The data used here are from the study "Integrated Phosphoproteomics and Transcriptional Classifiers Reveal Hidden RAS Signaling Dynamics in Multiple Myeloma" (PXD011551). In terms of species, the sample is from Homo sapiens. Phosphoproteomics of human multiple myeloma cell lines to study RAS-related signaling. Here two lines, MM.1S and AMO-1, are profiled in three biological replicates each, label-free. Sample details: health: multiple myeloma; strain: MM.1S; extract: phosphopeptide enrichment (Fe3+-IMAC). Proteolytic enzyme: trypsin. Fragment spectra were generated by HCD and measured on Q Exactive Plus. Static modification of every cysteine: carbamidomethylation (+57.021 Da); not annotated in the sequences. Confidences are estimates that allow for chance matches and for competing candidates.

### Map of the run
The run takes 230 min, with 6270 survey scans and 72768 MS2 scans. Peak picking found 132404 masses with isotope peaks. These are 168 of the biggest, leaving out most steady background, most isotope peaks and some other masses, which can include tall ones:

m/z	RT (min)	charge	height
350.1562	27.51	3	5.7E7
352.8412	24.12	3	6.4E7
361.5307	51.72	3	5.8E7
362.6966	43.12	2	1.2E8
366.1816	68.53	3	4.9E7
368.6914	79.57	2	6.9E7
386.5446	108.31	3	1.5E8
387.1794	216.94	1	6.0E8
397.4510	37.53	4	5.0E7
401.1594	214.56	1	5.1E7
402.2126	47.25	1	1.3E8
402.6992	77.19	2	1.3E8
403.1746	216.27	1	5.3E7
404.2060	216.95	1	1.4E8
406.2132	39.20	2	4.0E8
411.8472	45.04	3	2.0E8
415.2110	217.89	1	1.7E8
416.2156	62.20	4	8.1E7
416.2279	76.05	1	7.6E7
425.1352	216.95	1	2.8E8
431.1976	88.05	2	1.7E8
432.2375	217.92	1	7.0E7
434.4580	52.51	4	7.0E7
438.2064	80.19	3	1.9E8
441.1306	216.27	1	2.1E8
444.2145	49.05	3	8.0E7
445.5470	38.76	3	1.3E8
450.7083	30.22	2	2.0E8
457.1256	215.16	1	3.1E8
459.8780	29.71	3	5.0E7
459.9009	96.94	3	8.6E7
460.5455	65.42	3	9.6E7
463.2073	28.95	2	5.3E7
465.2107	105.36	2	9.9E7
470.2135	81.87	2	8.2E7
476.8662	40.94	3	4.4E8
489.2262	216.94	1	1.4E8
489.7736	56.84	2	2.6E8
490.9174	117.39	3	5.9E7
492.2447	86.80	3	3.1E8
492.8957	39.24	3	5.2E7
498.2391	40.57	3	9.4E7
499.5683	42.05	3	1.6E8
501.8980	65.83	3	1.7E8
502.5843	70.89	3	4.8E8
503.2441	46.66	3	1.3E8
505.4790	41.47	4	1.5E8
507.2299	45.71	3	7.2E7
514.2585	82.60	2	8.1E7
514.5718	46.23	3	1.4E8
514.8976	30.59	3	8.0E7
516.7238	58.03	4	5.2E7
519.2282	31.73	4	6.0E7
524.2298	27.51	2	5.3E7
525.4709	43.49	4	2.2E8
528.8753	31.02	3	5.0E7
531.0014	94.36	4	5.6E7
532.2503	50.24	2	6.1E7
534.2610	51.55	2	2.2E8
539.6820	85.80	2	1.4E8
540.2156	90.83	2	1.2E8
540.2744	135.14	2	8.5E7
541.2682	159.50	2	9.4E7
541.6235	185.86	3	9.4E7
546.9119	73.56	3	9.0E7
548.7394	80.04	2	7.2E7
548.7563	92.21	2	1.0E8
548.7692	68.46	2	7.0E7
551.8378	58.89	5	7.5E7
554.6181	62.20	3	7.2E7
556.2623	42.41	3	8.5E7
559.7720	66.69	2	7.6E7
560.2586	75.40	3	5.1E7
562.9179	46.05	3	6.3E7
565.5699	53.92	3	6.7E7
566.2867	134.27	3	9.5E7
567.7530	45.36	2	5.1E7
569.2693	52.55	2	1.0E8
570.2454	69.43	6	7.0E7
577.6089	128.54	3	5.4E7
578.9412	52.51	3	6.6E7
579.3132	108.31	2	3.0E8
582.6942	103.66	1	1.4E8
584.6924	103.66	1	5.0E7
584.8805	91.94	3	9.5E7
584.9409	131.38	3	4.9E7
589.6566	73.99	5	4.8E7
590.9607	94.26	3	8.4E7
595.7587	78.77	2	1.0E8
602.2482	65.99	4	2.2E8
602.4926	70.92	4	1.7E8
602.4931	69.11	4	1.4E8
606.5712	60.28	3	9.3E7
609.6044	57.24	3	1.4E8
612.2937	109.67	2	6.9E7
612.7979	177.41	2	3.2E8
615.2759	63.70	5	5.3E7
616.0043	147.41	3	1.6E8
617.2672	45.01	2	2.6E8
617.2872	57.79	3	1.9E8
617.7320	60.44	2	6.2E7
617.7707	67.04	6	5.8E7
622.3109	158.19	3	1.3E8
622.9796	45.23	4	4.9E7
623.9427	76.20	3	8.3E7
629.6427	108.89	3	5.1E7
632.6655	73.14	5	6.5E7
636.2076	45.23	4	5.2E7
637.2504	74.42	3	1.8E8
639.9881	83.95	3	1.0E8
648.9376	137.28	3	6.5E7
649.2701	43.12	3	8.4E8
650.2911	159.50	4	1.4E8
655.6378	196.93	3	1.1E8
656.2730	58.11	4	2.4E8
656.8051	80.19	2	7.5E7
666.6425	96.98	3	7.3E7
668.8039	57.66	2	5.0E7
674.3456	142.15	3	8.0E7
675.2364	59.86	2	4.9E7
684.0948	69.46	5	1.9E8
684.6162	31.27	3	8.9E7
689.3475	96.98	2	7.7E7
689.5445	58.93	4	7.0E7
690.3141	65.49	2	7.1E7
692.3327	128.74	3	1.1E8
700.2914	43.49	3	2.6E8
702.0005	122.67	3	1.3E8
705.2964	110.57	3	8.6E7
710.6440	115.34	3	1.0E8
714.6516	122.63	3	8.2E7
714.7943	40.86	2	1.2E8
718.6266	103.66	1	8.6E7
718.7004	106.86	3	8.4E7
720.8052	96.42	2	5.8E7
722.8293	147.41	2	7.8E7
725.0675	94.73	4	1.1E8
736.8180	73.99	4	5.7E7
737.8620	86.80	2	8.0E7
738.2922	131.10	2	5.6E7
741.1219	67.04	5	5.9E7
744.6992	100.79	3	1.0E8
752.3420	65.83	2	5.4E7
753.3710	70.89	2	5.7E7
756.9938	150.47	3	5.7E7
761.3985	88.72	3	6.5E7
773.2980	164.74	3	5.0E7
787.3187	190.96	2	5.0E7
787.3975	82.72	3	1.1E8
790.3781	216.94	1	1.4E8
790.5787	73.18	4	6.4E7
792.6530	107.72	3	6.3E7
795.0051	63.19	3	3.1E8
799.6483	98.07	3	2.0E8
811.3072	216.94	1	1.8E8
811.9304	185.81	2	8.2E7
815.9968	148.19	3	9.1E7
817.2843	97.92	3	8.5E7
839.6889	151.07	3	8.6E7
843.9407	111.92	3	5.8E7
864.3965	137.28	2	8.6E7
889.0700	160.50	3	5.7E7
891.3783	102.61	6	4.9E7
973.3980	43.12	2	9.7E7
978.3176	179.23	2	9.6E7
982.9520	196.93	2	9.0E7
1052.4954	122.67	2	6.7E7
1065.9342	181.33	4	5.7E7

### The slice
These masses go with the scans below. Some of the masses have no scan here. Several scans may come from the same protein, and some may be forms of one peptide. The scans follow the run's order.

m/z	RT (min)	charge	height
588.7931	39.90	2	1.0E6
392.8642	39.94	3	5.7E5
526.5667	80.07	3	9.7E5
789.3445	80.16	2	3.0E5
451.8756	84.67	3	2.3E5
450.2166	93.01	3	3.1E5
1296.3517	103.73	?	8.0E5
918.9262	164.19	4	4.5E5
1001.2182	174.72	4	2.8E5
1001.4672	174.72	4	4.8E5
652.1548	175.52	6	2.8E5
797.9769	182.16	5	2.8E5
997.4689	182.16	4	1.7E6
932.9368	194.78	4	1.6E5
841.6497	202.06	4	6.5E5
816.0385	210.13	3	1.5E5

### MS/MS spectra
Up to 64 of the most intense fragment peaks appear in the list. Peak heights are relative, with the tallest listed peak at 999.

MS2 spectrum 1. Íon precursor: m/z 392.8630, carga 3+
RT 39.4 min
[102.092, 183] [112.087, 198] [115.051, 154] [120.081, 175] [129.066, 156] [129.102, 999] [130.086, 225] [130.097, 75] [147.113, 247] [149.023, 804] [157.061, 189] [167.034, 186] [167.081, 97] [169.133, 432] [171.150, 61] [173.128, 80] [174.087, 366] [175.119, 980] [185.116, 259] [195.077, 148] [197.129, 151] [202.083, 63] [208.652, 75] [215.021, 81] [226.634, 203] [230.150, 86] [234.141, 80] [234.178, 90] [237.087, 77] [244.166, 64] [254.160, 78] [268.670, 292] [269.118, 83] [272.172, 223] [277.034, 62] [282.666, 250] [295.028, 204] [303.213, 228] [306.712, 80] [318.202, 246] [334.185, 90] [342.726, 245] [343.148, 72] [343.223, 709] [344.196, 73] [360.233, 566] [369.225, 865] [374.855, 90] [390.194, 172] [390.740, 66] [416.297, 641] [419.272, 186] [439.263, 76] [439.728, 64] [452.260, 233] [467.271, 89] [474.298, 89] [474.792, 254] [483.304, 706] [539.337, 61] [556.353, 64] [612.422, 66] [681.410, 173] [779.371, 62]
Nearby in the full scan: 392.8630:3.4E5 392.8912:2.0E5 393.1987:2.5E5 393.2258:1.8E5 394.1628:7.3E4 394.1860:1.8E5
First choice: NSPVTKT(+79.97)PPR
Confidence: almost certain, 98%
Ion assignments: 112.087 [imm. R-17]; 174.087 [a(2)]; 175.119 [y(1)]; 185.116 [y(3)^2]; 202.083 [b(2)]; 226.634 [y(4)-98^2]; 254.160 [y(2)-18]; 272.172 [y(2)]; 369.225 [y(3)]; 390.194 [y(6)^2]; 390.740 [y(7)-98^2]; 439.263 [y(8)-98^2]; 439.728 [y(7)^2]; 452.260 [y(4)-98]; 681.410 [y(6)-98]

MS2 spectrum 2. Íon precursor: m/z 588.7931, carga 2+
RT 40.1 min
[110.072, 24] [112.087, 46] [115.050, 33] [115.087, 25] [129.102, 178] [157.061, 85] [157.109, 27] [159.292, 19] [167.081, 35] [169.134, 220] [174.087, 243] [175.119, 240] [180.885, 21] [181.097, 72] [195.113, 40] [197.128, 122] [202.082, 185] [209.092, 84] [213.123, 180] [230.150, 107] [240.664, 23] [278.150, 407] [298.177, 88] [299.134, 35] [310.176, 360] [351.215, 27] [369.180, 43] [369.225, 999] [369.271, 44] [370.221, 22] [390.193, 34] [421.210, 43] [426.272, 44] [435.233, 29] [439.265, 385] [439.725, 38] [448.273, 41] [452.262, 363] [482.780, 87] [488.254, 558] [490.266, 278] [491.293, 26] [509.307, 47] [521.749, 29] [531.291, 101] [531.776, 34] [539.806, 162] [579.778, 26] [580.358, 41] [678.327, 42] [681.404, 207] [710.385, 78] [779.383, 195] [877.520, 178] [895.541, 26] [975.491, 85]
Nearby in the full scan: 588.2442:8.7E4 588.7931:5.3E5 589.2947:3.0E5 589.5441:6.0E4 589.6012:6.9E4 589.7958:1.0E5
Same neutral mass as scan 1, at another charge. Shared peaks include scan 1's b(2), y(1), y(3), y(6)^2 and y(7)^2.
First choice: NSPVTKT(+79.97)PPR
Confidence: almost certain, 99%
Ion assignments: 112.087 [imm. R-17]; 157.109 [y(1)-18]; 169.134 [PV-28 internal]; 174.087 [a(2)]; 175.119 [y(1)]; 195.113 [PP internal]; 197.128 [PV internal]; 202.082 [b(2)]; 230.150 [TK internal]; 298.177 [PVT internal]; 299.134 [b(3)]; 351.215 [y(3)-18]; 369.225 [y(3)]; 390.193 [y(6)^2]; 426.272 [PVTK internal]; 439.265 [y(8)-98^2]; 439.725 [y(7)^2]; 452.262 [y(4)-98]; 482.780 [y(9)-98^2]; 488.254 [y(8)^2]; 531.776 [y(9)^2]; 539.806 [precursor-98^2]; 579.778 [precursor-18^2]; 580.358 [y(5)-98]; 678.327 [y(5)]; 681.404 [y(6)-98]; 710.385 [b(7)-98]; 779.383 [y(6)]; 877.520 [y(8)-98]; 975.491 [y(8)]

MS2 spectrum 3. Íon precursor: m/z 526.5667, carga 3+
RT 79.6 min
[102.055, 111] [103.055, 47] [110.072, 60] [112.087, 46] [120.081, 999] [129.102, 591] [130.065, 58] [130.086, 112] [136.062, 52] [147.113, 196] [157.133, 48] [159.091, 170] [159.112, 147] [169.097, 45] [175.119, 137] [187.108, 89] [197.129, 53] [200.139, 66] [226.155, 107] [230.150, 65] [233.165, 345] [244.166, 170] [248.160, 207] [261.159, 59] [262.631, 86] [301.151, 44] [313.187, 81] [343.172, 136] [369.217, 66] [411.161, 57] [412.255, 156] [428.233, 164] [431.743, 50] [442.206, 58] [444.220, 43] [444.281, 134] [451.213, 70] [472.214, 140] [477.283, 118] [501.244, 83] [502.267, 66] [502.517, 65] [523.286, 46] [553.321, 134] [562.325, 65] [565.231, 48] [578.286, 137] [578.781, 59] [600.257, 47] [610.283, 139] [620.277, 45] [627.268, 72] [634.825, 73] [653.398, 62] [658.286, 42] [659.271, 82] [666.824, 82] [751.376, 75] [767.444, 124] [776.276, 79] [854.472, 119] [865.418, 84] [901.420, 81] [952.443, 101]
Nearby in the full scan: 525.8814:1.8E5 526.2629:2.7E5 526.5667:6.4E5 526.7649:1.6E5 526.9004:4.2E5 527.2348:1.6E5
First choice: FLM(+15.99)ECRNS(+79.97)PVTK
Confidence: highly likely, 90%
Ion assignments: 102.055 [imm. E]; 112.087 [imm. R-17]; 120.081 [imm. F]; 129.102 [y(1)-18]; 130.086 [y(1)-17]; 147.113 [y(1)]; 230.150 [y(2)-18]; 233.165 [a(2)]; 248.160 [y(2)]; 261.159 [b(2)]; 444.281 [y(4)]; 610.283 [y(10)-98^2]; 627.268 [y(10)-64^2]; 659.271 [y(10)^2]; 666.824 [y(11)-98^2]

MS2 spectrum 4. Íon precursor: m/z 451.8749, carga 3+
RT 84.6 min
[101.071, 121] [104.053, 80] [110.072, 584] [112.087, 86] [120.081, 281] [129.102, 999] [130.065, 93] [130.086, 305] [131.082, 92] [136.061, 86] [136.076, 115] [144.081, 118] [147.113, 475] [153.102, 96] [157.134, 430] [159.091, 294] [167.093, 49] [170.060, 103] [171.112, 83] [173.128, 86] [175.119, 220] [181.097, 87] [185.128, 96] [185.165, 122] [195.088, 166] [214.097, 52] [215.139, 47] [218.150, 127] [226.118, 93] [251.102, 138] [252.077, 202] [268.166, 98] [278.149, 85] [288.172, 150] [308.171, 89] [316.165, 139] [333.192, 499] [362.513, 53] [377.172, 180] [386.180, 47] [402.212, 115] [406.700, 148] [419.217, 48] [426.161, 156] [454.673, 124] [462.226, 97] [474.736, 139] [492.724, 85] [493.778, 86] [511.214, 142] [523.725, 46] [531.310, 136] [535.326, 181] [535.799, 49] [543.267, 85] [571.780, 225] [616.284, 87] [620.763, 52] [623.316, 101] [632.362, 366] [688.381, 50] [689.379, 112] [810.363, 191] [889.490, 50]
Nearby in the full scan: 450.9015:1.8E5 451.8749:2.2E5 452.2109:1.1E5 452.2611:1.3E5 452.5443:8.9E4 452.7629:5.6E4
First choice: LGHFRS(+79.97)QDWK
Confidence: almost certain, 99%
Ion assignments: 101.071 [imm. Q]; 110.072 [imm. H]; 112.087 [imm. R-17]; 120.081 [imm. F]; 129.102 [y(1)-18]; 130.086 [y(1)-17]; 147.113 [y(1)]; 153.102 [b(2)-18]; 159.091 [imm. W]; 171.112 [b(2)]; 308.171 [b(3)]; 316.165 [y(2)-17]; 333.192 [y(2)]; 419.217 [precursor-98^3]; 462.226 [b(8)-98^2]; 474.736 [y(7)-98^2]; 511.214 [b(8)^2]; 523.725 [y(7)^2]; 543.267 [y(8)-98^2]; 571.780 [y(9)-98^2]; 620.763 [y(9)^2]

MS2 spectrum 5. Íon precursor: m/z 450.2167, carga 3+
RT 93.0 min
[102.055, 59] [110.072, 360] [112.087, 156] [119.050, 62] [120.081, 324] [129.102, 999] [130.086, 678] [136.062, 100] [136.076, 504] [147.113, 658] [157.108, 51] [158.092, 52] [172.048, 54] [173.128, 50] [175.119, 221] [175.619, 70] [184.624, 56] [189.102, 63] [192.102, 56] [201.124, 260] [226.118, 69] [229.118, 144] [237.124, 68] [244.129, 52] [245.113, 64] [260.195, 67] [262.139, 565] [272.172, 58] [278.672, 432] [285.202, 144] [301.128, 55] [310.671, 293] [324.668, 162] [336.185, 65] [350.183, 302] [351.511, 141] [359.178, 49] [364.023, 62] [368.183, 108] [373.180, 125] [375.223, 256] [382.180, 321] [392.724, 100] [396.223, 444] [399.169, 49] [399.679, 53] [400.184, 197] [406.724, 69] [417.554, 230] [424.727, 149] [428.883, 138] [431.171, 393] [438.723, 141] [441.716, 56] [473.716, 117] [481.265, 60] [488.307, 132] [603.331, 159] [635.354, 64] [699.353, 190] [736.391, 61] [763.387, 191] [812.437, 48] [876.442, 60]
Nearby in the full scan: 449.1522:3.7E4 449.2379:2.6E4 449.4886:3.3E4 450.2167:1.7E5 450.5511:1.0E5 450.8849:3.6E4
First choice: RKM(+15.99)S(+79.97)FDIIDK
Confidence: almost certain, 99%
Ion assignments: 112.087 [imm. R-17]; 120.081 [imm. F]; 129.102 [y(1)-18]; 130.086 [y(1)-17]; 147.113 [y(1)]; 244.129 [y(2)-18]; 245.113 [y(2)-17]; 262.139 [y(2)]; 285.202 [b(2)]; 324.668 [b(5)-98^2]; 375.223 [y(3)]; 382.180 [b(6)-98^2]; 417.554 [precursor-98^3]; 428.883 [precursor-64^3]; 431.171 [b(6)^2]; 438.723 [b(7)-98^2]; 488.307 [y(4)]; 603.331 [y(5)]; 876.442 [b(7)-98]

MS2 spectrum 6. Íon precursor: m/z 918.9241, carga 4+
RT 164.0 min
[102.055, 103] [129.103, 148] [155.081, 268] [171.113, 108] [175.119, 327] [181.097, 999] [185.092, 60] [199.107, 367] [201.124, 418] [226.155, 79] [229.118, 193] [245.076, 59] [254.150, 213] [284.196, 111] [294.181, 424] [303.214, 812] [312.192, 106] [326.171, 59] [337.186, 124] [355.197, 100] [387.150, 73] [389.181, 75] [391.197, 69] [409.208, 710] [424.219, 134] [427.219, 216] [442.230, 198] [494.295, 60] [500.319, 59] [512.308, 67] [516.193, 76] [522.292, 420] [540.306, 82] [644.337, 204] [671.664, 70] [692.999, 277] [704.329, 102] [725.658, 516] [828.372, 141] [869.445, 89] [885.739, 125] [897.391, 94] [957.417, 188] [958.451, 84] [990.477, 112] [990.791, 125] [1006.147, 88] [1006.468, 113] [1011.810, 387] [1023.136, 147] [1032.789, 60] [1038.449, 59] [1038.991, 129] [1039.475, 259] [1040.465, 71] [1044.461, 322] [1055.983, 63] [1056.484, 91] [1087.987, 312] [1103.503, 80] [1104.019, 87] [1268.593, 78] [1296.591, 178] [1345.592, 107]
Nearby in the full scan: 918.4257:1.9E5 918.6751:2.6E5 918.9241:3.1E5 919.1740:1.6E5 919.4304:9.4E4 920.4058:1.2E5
First choice: DLPTIPGVTSPSSDEPPM(+15.99)EASQSHLRNS(+79.97)PEDKR with an M+2 precursor
Confidence: about even, 50%
Not ruled out: DLPTIPGVTSPSSDEPPM(+15.99)EAS(+79.97)QSHLRNSPEDKR with an M+2 precursor (less likely, 20%); DLPTIPGVTSPSSDEPPM(+15.99)EASQS(+79.97)HLRNSPEDKR with an M+2 precursor (less likely, 20%)
Ion assignments under the best match: 102.055 [imm. E]; 155.081 [PG internal]; 171.113 [PT-28 internal]; 175.119 [y(1)]; 181.097 [PT-18 internal]; 185.092 [SP internal]; 199.107 [PT internal]; 201.124 [a(2)]; 229.118 [b(2)]; 245.076 [DE internal]; 254.150 [PGV internal]; 294.181 [LPT-18 internal]; 303.214 [y(2)]; 312.192 [LPT internal]; 326.171 [b(3)]; 355.197 [PGVT internal]; 387.150 [PSSD internal]; 409.208 [b(4)-18]; 427.219 [b(4)]; 442.230 [PGVTS internal]; 512.308 [a(5)]; 516.193 [PSSDE internal]; 522.292 [b(5)-18]; 540.306 [b(5)]; 644.337 [y(5)]; 725.658 [y(18)^3]; 897.391 [y(23)^3]; 990.477 [y(17)-98^2]; 1038.991 [y(18)-98^2]; 1044.461 [y(28)^3]; 1055.983 [y(18)-64^2]; 1056.484 [y(18)-64^2 13C]; 1087.987 [y(18)^2]; 1296.591 [y(23)-98^2]; 1345.592 [y(23)^2]

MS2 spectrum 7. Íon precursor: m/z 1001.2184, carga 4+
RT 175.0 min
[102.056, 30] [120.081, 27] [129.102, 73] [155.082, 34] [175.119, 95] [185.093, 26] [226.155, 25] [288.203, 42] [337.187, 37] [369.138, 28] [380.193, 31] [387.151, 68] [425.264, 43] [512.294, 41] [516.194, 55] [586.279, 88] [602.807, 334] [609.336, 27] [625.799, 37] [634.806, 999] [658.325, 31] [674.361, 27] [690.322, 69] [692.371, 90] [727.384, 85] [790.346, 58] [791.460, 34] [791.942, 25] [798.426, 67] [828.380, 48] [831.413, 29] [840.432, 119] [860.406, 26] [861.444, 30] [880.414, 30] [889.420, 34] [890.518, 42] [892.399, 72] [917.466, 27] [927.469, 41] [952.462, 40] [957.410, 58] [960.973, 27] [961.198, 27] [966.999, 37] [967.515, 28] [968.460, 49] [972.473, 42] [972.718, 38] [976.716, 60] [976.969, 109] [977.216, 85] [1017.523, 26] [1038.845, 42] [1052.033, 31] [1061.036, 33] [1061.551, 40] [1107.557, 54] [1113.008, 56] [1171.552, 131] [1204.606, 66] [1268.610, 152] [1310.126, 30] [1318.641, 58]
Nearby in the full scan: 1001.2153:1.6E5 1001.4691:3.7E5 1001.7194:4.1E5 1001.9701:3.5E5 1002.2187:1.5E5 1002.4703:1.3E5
First choice: NS(+79.97)PVTKT(+79.97)PPRDLPTIPGVTSPSSDEPPM(+15.99)EASQSHLR
Confidence: more likely than not, 75%
Not ruled out: another sequence or form (less likely, 25%)
Ion assignments: 102.056 [imm. E]; 155.082 [PG internal]; 175.119 [y(1)]; 185.093 [SP internal]; 288.203 [y(2)]; 380.193 [b(4)-98]; 387.151 [PSSD internal]; 425.264 [y(3)]; 512.294 [y(4)]; 516.194 [PSSDE internal]; 586.279 [y(10)^2]; 602.807 [y(11)-64^2]; 609.336 [b(6)-98]; 625.799 [y(11)-18^2]; 634.806 [y(11)^2]; 690.322 [y(12)-18^2]; 727.384 [y(6)]; 790.346 [b(7)-98]; 798.426 [y(7)]; 840.432 [b(15)-98^2]; 860.406 [y(16)-64^2]; 880.414 [b(15)-18^2]; 889.420 [b(15)^2]; 892.399 [y(16)^2]; 917.466 [b(17)-98^2]; 927.469 [y(8)]; 966.999 [b(18)-98^2]; 976.716 [precursor-98^4]; 976.969 [precursor-98^4 13C]; 977.216 [precursor-98^4 13C2]; 1017.523 [b(19)-98^2]; 1038.845 [y(29)^3]; 1061.036 [b(20)-98^2]; 1107.557 [y(10)-64]; 1113.008 [y(21)^2]; 1171.552 [y(10)]; 1204.606 [y(11)-64]; 1268.610 [y(11)]; 1318.641 [b(25)-98^2]

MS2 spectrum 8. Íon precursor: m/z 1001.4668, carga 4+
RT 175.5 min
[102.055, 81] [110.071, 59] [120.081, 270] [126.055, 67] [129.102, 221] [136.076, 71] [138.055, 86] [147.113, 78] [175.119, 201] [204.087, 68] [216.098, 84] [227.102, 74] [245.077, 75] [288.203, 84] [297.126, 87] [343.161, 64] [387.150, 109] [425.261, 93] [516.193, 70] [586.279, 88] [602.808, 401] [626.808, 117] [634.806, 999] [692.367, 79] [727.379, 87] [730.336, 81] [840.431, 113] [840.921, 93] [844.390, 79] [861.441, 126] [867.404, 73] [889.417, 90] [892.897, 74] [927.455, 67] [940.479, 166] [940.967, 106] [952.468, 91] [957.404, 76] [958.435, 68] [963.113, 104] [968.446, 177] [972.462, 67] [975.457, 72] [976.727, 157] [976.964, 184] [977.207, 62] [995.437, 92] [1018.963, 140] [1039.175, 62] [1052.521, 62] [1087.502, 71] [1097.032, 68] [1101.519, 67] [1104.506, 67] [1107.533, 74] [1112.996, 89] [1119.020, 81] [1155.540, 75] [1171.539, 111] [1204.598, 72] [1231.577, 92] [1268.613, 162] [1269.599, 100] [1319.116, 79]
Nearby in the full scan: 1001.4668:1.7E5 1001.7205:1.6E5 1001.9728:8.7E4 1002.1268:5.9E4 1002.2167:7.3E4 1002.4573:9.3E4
First choice: NS(+79.97)PVTKT(+79.97)PPRDLPTIPGVTSPSSDEPPM(+15.99)EASQSHLR with an M+1 precursor
Confidence: about even, 40%
Not ruled out: NS(+79.97)PVT(+79.97)KTPPRDLPTIPGVTSPSSDEPPM(+15.99)EASQSHLR with an M+1 precursor (less likely, 10%); NS(+79.97)PVTKTPPRDLPT(+79.97)IPGVTSPSSDEPPM(+15.99)EASQSHLR with an M+1 precursor (less likely, 5%); another sequence or form (about even, 45%)
Ion assignments under the best match: 102.055 [imm. E]; 110.071 [imm. H]; 175.119 [y(1)]; 288.203 [y(2)]; 387.150 [PSSD internal]; 425.261 [y(3)]; 516.193 [PSSDE internal]; 586.279 [y(10)^2]; 602.808 [y(11)-64^2]; 634.806 [y(11)^2]; 727.379 [y(6)]; 840.431 [b(15)-98^2]; 889.417 [b(15)^2]; 927.455 [y(8)]; 976.727 [precursor-98^4]; 1101.519 [b(20)-17^2]; 1104.506 [y(21)-17^2]; 1112.996 [y(21)^2]; 1171.539 [y(10)]; 1204.598 [y(11)-64]; 1268.613 [y(11)]

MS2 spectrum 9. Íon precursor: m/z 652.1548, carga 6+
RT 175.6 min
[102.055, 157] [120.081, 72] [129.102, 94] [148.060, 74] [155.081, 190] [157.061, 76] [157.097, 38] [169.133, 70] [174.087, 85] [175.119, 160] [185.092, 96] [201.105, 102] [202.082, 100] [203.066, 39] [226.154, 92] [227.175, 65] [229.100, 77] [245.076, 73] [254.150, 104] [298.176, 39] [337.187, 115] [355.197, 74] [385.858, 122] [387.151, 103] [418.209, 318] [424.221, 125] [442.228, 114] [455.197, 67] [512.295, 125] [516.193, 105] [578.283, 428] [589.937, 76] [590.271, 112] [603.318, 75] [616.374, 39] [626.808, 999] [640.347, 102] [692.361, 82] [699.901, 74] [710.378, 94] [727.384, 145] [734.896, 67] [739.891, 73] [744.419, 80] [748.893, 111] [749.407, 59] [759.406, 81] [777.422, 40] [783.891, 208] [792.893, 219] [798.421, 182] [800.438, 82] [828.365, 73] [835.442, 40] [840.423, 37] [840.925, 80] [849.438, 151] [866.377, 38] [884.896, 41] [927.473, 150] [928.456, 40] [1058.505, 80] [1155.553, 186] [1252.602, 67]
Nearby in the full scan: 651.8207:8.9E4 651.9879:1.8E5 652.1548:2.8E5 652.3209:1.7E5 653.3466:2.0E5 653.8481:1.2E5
First choice: NSPVTKT(+79.97)PPRDLPTIPGVTSPSSDEPPMEASQSHLR with an M+2 precursor
Confidence: about even, 55%
Not ruled out: NSPVT(+79.97)KTPPRDLPTIPGVTSPSSDEPPMEASQSHLR with an M+2 precursor (less likely, 15%); NS(+79.97)PVTKTPPRDLPTIPGVTSPSSDEPPMEASQSHLR with an M+2 precursor (less likely, 10%); NSPVTKTPPRDLPT(+79.97)IPGVTSPSSDEPPMEASQSHLR with an M+2 precursor (less likely, 10%)
Ion assignments under the best match: 102.055 [imm. E]; 129.102 [GV-28 internal]; 155.081 [PG internal]; 157.097 [GV internal]; 174.087 [a(2)]; 175.119 [y(1)]; 185.092 [SP internal]; 201.105 [PM-28 internal]; 202.082 [b(2)]; 203.066 [SD internal]; 229.100 [PM internal]; 245.076 [DE internal]; 254.150 [PGV internal]; 298.176 [PVT internal]; 355.197 [PGVT internal]; 385.858 [y(10)^3]; 387.151 [PSSD internal]; 418.209 [y(11)^3]; 442.228 [PGVTS internal]; 455.197 [EPPM internal]; 512.295 [y(4)]; 516.193 [PSSDE internal]; 578.283 [y(10)^2]; 589.937 [y(16)^3]; 590.271 [y(16)^3 13C]; 626.808 [y(11)^2]; 640.347 [y(5)]; 710.378 [b(7)-98]; 727.384 [y(6)]; 783.891 [b(14)-18^2]; 792.893 [b(14)^2]; 798.421 [y(7)]; 800.438 [b(15)-98^2]; 840.423 [b(15)-18^2]; 840.925 [b(15)-17^2]; 849.438 [b(15)^2]; 927.473 [y(8)]; 1058.505 [y(9)]; 1155.553 [y(10)]; 1252.602 [y(11)]

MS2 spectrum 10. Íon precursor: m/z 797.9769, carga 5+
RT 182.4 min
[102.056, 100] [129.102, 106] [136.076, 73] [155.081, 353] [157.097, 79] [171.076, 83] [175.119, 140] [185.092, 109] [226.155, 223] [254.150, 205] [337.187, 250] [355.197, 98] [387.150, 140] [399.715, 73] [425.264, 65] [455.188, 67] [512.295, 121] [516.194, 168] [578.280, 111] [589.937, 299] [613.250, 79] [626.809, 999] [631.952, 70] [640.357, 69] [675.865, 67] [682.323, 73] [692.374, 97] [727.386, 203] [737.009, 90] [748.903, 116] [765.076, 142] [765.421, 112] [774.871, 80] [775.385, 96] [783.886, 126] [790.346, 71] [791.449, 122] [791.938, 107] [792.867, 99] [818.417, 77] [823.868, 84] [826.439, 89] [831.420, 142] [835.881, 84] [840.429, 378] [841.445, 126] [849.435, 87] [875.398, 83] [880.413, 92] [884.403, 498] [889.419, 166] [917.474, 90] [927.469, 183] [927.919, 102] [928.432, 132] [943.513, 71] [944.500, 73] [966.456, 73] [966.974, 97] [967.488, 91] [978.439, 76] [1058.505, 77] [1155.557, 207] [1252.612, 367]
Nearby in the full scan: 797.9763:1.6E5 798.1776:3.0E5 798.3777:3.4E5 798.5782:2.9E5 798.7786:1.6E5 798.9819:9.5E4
First choice: NS(+79.97)PVTKT(+79.97)PPRDLPTIPGVTSPSSDEPPMEASQSHLR
Confidence: more likely than not, 65%
Not ruled out: NS(+79.97)PVT(+79.97)KTPPRDLPTIPGVTSPSSDEPPMEASQSHLR (less likely, 15%); NS(+79.97)PVTKTPPRDLPT(+79.97)IPGVTSPSSDEPPMEASQSHLR (less likely, 5%); NSPVT(+79.97)KT(+79.97)PPRDLPTIPGVTSPSSDEPPMEASQSHLR (less likely, 5%)
Ion assignments under the best match: 102.056 [imm. E]; 129.102 [GV-28 internal]; 155.081 [PG internal]; 157.097 [GV internal]; 175.119 [y(1)]; 185.092 [SP internal]; 254.150 [PGV internal]; 355.197 [PGVT internal]; 387.150 [PSSD internal]; 399.715 [y(7)^2]; 425.264 [y(3)]; 512.295 [y(4)]; 516.194 [PSSDE internal]; 578.280 [y(10)^2]; 589.937 [y(16)^3]; 613.250 [PSSDEP internal]; 626.809 [y(11)^2]; 640.357 [y(5)]; 682.323 [y(12)-18^2]; 727.386 [y(6)]; 737.009 [y(21)^3]; 783.886 [b(14)-98^2]; 790.346 [b(7)-98]; 823.868 [b(14)-18^2]; 835.881 [y(15)^2]; 840.429 [b(15)-98^2]; 875.398 [y(16)-18^2]; 880.413 [b(15)-18^2]; 884.403 [y(16)^2]; 889.419 [b(15)^2]; 917.474 [b(17)-98^2]; 927.469 [y(8)]; 927.919 [y(17)^2]; 966.456 [b(17)^2]; 978.439 [y(18)^2]; 1058.505 [y(9)]; 1155.557 [y(10)]; 1252.612 [y(11)]

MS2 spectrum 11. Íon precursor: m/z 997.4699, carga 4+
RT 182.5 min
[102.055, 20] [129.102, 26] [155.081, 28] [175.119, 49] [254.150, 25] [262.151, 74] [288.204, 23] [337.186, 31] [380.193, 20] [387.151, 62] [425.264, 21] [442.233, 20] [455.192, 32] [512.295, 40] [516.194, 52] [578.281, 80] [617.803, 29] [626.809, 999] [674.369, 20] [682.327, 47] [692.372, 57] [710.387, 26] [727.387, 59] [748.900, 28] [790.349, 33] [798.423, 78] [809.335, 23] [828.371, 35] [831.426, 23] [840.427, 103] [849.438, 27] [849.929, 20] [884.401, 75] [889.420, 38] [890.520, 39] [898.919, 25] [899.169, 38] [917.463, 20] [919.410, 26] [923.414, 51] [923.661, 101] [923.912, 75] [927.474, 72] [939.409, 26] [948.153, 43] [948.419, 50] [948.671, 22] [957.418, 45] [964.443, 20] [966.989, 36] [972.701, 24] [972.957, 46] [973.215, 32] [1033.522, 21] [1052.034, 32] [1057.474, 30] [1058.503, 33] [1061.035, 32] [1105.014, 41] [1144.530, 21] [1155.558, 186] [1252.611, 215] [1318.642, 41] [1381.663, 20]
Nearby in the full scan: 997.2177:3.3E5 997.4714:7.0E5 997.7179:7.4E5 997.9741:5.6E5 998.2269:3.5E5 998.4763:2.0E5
First choice: NS(+79.97)PVTKT(+79.97)PPRDLPTIPGVTSPSSDEPPMEASQSHLR with an M+1 precursor
Confidence: about even, 45%
Not ruled out: NS(+79.97)PVTKTPPRDLPT(+79.97)IPGVTSPSSDEPPMEASQSHLR with an M+1 precursor (less likely, 25%); NS(+79.97)PVT(+79.97)KTPPRDLPTIPGVTSPSSDEPPMEASQSHLR with an M+1 precursor (less likely, 10%); another sequence or form (less likely, 20%)
Ion assignments under the best match: 102.055 [imm. E]; 155.081 [PG internal]; 175.119 [y(1)]; 254.150 [PGV internal]; 288.204 [y(2)]; 380.193 [b(4)-98]; 387.151 [PSSD internal]; 425.264 [y(3)]; 442.233 [PGVTS internal]; 512.295 [y(4)]; 516.194 [PSSDE internal]; 578.281 [y(10)^2]; 617.803 [y(11)-18^2]; 626.809 [y(11)^2]; 682.327 [y(12)-18^2]; 727.387 [y(6)]; 790.349 [b(7)-98]; 798.423 [y(7)]; 840.427 [b(15)-98^2]; 884.401 [y(16)^2]; 889.420 [b(15)^2]; 917.463 [b(17)-98^2]; 919.410 [y(17)-17^2]; 927.474 [y(8)]; 1033.522 [y(29)^3]; 1058.503 [y(9)]; 1061.035 [b(20)-98^2]; 1105.014 [y(21)^2]; 1155.558 [y(10)]; 1252.611 [y(11)]; 1318.642 [b(25)-98^2]; 1381.663 [y(12)]

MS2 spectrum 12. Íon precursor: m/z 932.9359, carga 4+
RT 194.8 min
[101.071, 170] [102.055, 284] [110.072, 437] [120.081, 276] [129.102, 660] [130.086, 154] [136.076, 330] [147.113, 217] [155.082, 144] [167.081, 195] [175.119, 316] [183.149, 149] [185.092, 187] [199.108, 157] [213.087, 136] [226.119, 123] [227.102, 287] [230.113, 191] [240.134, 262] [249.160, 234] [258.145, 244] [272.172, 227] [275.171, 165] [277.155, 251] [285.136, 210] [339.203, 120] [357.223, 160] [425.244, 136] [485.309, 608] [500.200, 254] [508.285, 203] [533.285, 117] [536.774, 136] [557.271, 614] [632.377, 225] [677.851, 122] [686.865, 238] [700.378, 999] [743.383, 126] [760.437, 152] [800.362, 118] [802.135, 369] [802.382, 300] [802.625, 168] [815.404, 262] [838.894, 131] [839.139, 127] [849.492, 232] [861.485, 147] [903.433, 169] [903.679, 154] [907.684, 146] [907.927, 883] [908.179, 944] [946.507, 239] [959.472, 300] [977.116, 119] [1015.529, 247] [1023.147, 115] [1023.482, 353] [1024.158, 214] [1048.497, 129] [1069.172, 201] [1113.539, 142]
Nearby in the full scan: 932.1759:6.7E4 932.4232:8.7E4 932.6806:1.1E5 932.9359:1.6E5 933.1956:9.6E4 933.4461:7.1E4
First choice: TQGTNQIQKNT(+79.97)PS(+79.97)PDVTLGTNPGTEDIQFPIQK with an M+1 precursor
Confidence: less likely, 20%
Not ruled out: TQGTN(+0.98)QIQKNT(+79.97)PS(+79.97)PDVTLGTNPGTEDIQFPIQK (less likely, 15%); TQGTNQIQKNT(+79.97)PS(+79.97)PDVTLGTN(+0.98)PGTEDIQFPIQK (less likely, 10%); TQGTNQIQKN(+0.98)T(+79.97)PS(+79.97)PDVTLGTNPGTEDIQFPIQK (less likely, 10%); another sequence or form (about even, 45%)
Ion assignments under the best match: 101.071 [imm. Q]; 102.055 [imm. E]; 120.081 [imm. F]; 129.102 [y(1)-18]; 130.086 [y(1)-17]; 147.113 [y(1)]; 213.087 [b(2)-17]; 230.113 [b(2)]; 258.145 [y(2)-17]; 275.171 [y(2)]; 339.203 [PIQ internal]; 485.309 [y(4)]; 500.200 [PGTED internal]; 632.377 [y(5)]; 677.851 [y(12)-18^2]; 686.865 [y(12)^2]; 760.437 [y(6)]

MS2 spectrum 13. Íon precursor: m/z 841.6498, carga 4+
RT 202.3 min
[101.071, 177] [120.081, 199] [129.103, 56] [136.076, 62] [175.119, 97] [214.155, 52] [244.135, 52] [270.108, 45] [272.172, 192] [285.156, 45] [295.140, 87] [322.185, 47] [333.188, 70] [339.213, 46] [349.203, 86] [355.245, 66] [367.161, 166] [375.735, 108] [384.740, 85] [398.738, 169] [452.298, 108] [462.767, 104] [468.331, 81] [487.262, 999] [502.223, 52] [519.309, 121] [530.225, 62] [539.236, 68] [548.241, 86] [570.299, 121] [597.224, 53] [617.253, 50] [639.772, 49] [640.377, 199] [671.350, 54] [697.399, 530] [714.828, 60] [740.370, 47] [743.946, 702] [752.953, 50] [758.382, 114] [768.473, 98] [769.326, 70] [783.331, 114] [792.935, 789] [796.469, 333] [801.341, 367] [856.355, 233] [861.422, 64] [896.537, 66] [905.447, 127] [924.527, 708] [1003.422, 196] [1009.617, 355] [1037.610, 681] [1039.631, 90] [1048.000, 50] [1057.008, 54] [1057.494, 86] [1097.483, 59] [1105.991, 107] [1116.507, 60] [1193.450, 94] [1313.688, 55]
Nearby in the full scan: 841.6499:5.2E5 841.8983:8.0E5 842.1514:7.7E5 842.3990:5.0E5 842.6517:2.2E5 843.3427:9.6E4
First choice: RVVLGDGVQLPPGDYSTT(+79.97)PGGTLFSTT(+79.97)PGGTR
Confidence: about even, 40%
Not ruled out: RVVLGDGVQLPPGDYS(+79.97)TTPGGTLFSTT(+79.97)PGGTR (less likely, 25%); RVVLGDGVQLPPGDY(+79.97)STTPGGTLFSTT(+79.97)PGGTR (less likely, 15%); RVVLGDGVQLPPGDYST(+79.97)TPGGTLFSTT(+79.97)PGGTR (less likely, 10%)
Ion assignments under the best match: 101.071 [imm. Q]; 120.081 [b(2)-17^2]; 136.076 [imm. Y]; 175.119 [y(1)]; 244.135 [y(5)^2]; 270.108 [PGD internal]; 285.156 [GVQ internal]; 333.188 [y(3)]; 349.203 [b(7)^2]; 355.245 [b(3)]; 367.161 [PPGD internal]; 398.738 [b(8)^2]; 462.767 [b(9)^2]; 468.331 [b(4)]; 487.262 [y(5)]; 519.309 [b(10)^2]; 530.225 [PPGDY internal]; 570.299 [y(6)-98]; 617.253 [PPGDYS internal]; 640.377 [b(6)]; 671.350 [y(7)-98]; 697.399 [b(7)]; 714.828 [y(14)^2]; 758.382 [y(8)-98]; 768.473 [a(8)]; 769.326 [y(7)]; 796.469 [b(8)]; 856.355 [y(8)]; 896.537 [a(9)]; 905.447 [y(9)-98]; 924.527 [b(9)]; 1003.422 [y(9)]; 1009.617 [a(10)]; 1037.610 [b(10)]; 1116.507 [y(10)]

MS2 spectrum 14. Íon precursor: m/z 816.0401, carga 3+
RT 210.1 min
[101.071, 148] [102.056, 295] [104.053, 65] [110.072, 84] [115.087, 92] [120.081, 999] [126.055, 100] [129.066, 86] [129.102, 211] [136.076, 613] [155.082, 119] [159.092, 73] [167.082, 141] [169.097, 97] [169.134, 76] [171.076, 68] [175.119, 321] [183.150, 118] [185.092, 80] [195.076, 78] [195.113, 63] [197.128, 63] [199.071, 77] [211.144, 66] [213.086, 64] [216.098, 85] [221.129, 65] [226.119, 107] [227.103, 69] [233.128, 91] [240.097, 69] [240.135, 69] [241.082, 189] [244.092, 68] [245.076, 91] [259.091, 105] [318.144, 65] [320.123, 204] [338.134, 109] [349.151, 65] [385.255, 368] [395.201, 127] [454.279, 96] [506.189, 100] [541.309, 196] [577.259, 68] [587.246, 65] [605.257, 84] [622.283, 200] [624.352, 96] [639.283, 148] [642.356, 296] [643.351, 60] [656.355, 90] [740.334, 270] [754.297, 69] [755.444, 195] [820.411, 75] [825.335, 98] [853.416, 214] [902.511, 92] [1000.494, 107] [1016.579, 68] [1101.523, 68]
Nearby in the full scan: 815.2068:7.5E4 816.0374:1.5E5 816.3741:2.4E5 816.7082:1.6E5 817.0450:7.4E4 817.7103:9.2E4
First choice: SSYANVFGDGPYSTFLTSS(+79.97)PIR
Confidence: highly likely, 85%
Not ruled out: another sequence or form (less likely, 15%)
Ion assignments: 120.081 [imm. F]; 136.076 [imm. Y]; 155.082 [GP internal]; 175.119 [y(1)]; 183.150 [PI-28 internal]; 211.144 [PI internal]; 318.144 [GPY internal]; 320.123 [b(3)-18]; 338.134 [b(3)]; 349.151 [YAN internal]; 385.255 [y(3)]; 454.279 [y(4)-98]; 506.189 [b(5)-17]; 541.309 [y(5)-98]; 605.257 [b(6)-17]; 622.283 [b(6)]; 639.283 [y(5)]; 642.356 [y(6)-98]; 740.334 [y(6)]; 755.444 [y(7)-98]; 853.416 [y(7)]; 902.511 [y(8)-98]; 1000.494 [y(8)]; 1101.523 [y(9)]

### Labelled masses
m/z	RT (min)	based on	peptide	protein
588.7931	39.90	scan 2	NSPVTKT(+79.97)PPR	EIF4EBP1
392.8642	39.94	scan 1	NSPVTKT(+79.97)PPR	EIF4EBP1
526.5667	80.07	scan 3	FLM(+15.99)ECRNS(+79.97)PVTK	EIF4EBP1
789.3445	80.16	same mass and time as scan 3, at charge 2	FLM(+15.99)ECRNS(+79.97)PVTK	EIF4EBP1
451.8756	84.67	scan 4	LGHFRS(+79.97)QDWK	SUGP2
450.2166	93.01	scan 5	RKM(+15.99)S(+79.97)FDIIDK	SUGP2
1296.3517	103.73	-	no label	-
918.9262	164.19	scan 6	DLPTIPGVTSPSSDEPPM(+15.99)EASQSHLRNS(+79.97)PEDKR with an M+2 precursor (site uncertain)	EIF4EBP1
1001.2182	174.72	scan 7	NS(+79.97)PVTKT(+79.97)PPRDLPTIPGVTSPSSDEPPM(+15.99)EASQSHLR (uncertain)	EIF4EBP1, if the peptide is right
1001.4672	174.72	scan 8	NS(+79.97)PVTKT(+79.97)PPRDLPTIPGVTSPSSDEPPM(+15.99)EASQSHLR with an M+1 precursor (only a guess)	EIF4EBP1, if the peptide is right
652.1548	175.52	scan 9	NSPVTKT(+79.97)PPRDLPTIPGVTSPSSDEPPMEASQSHLR with an M+2 precursor (site uncertain)	EIF4EBP1
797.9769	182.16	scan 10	NS(+79.97)PVTKT(+79.97)PPRDLPTIPGVTSPSSDEPPMEASQSHLR (site uncertain)	EIF4EBP1
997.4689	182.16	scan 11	NS(+79.97)PVTKT(+79.97)PPRDLPTIPGVTSPSSDEPPMEASQSHLR with an M+1 precursor (site uncertain)	EIF4EBP1
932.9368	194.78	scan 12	TQGTNQIQKNT(+79.97)PS(+79.97)PDVTLGTNPGTEDIQFPIQK with an M+1 precursor (only a guess)	SUGP2, if the peptide is right
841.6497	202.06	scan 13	RVVLGDGVQLPPGDYSTT(+79.97)PGGTLFSTT(+79.97)PGGTR (site uncertain)	EIF4EBP1
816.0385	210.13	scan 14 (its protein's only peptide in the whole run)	SSYANVFGDGPYSTFLTSS(+79.97)PIR	ODF2 (rests on one peptide)

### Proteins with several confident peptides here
- Scans 1, 2, 3, 6, 9, 10, 11 and 13: 5 peptides of Eukaryotic translation initiation factor 4E-binding protein 1 (EIF4EBP1, Q13541). These scans cover residues 20-51 and 58-106 of its 118 residues. Scans 7 and 8 may belong here too.
- Scans 4 and 5: 2 peptides of SURP and G-patch domain-containing protein 2 (SUGP2, Q8IX01). These scans cover residues 128-137 and 312-321 of its 1082 residues. Scan 12 may belong here too.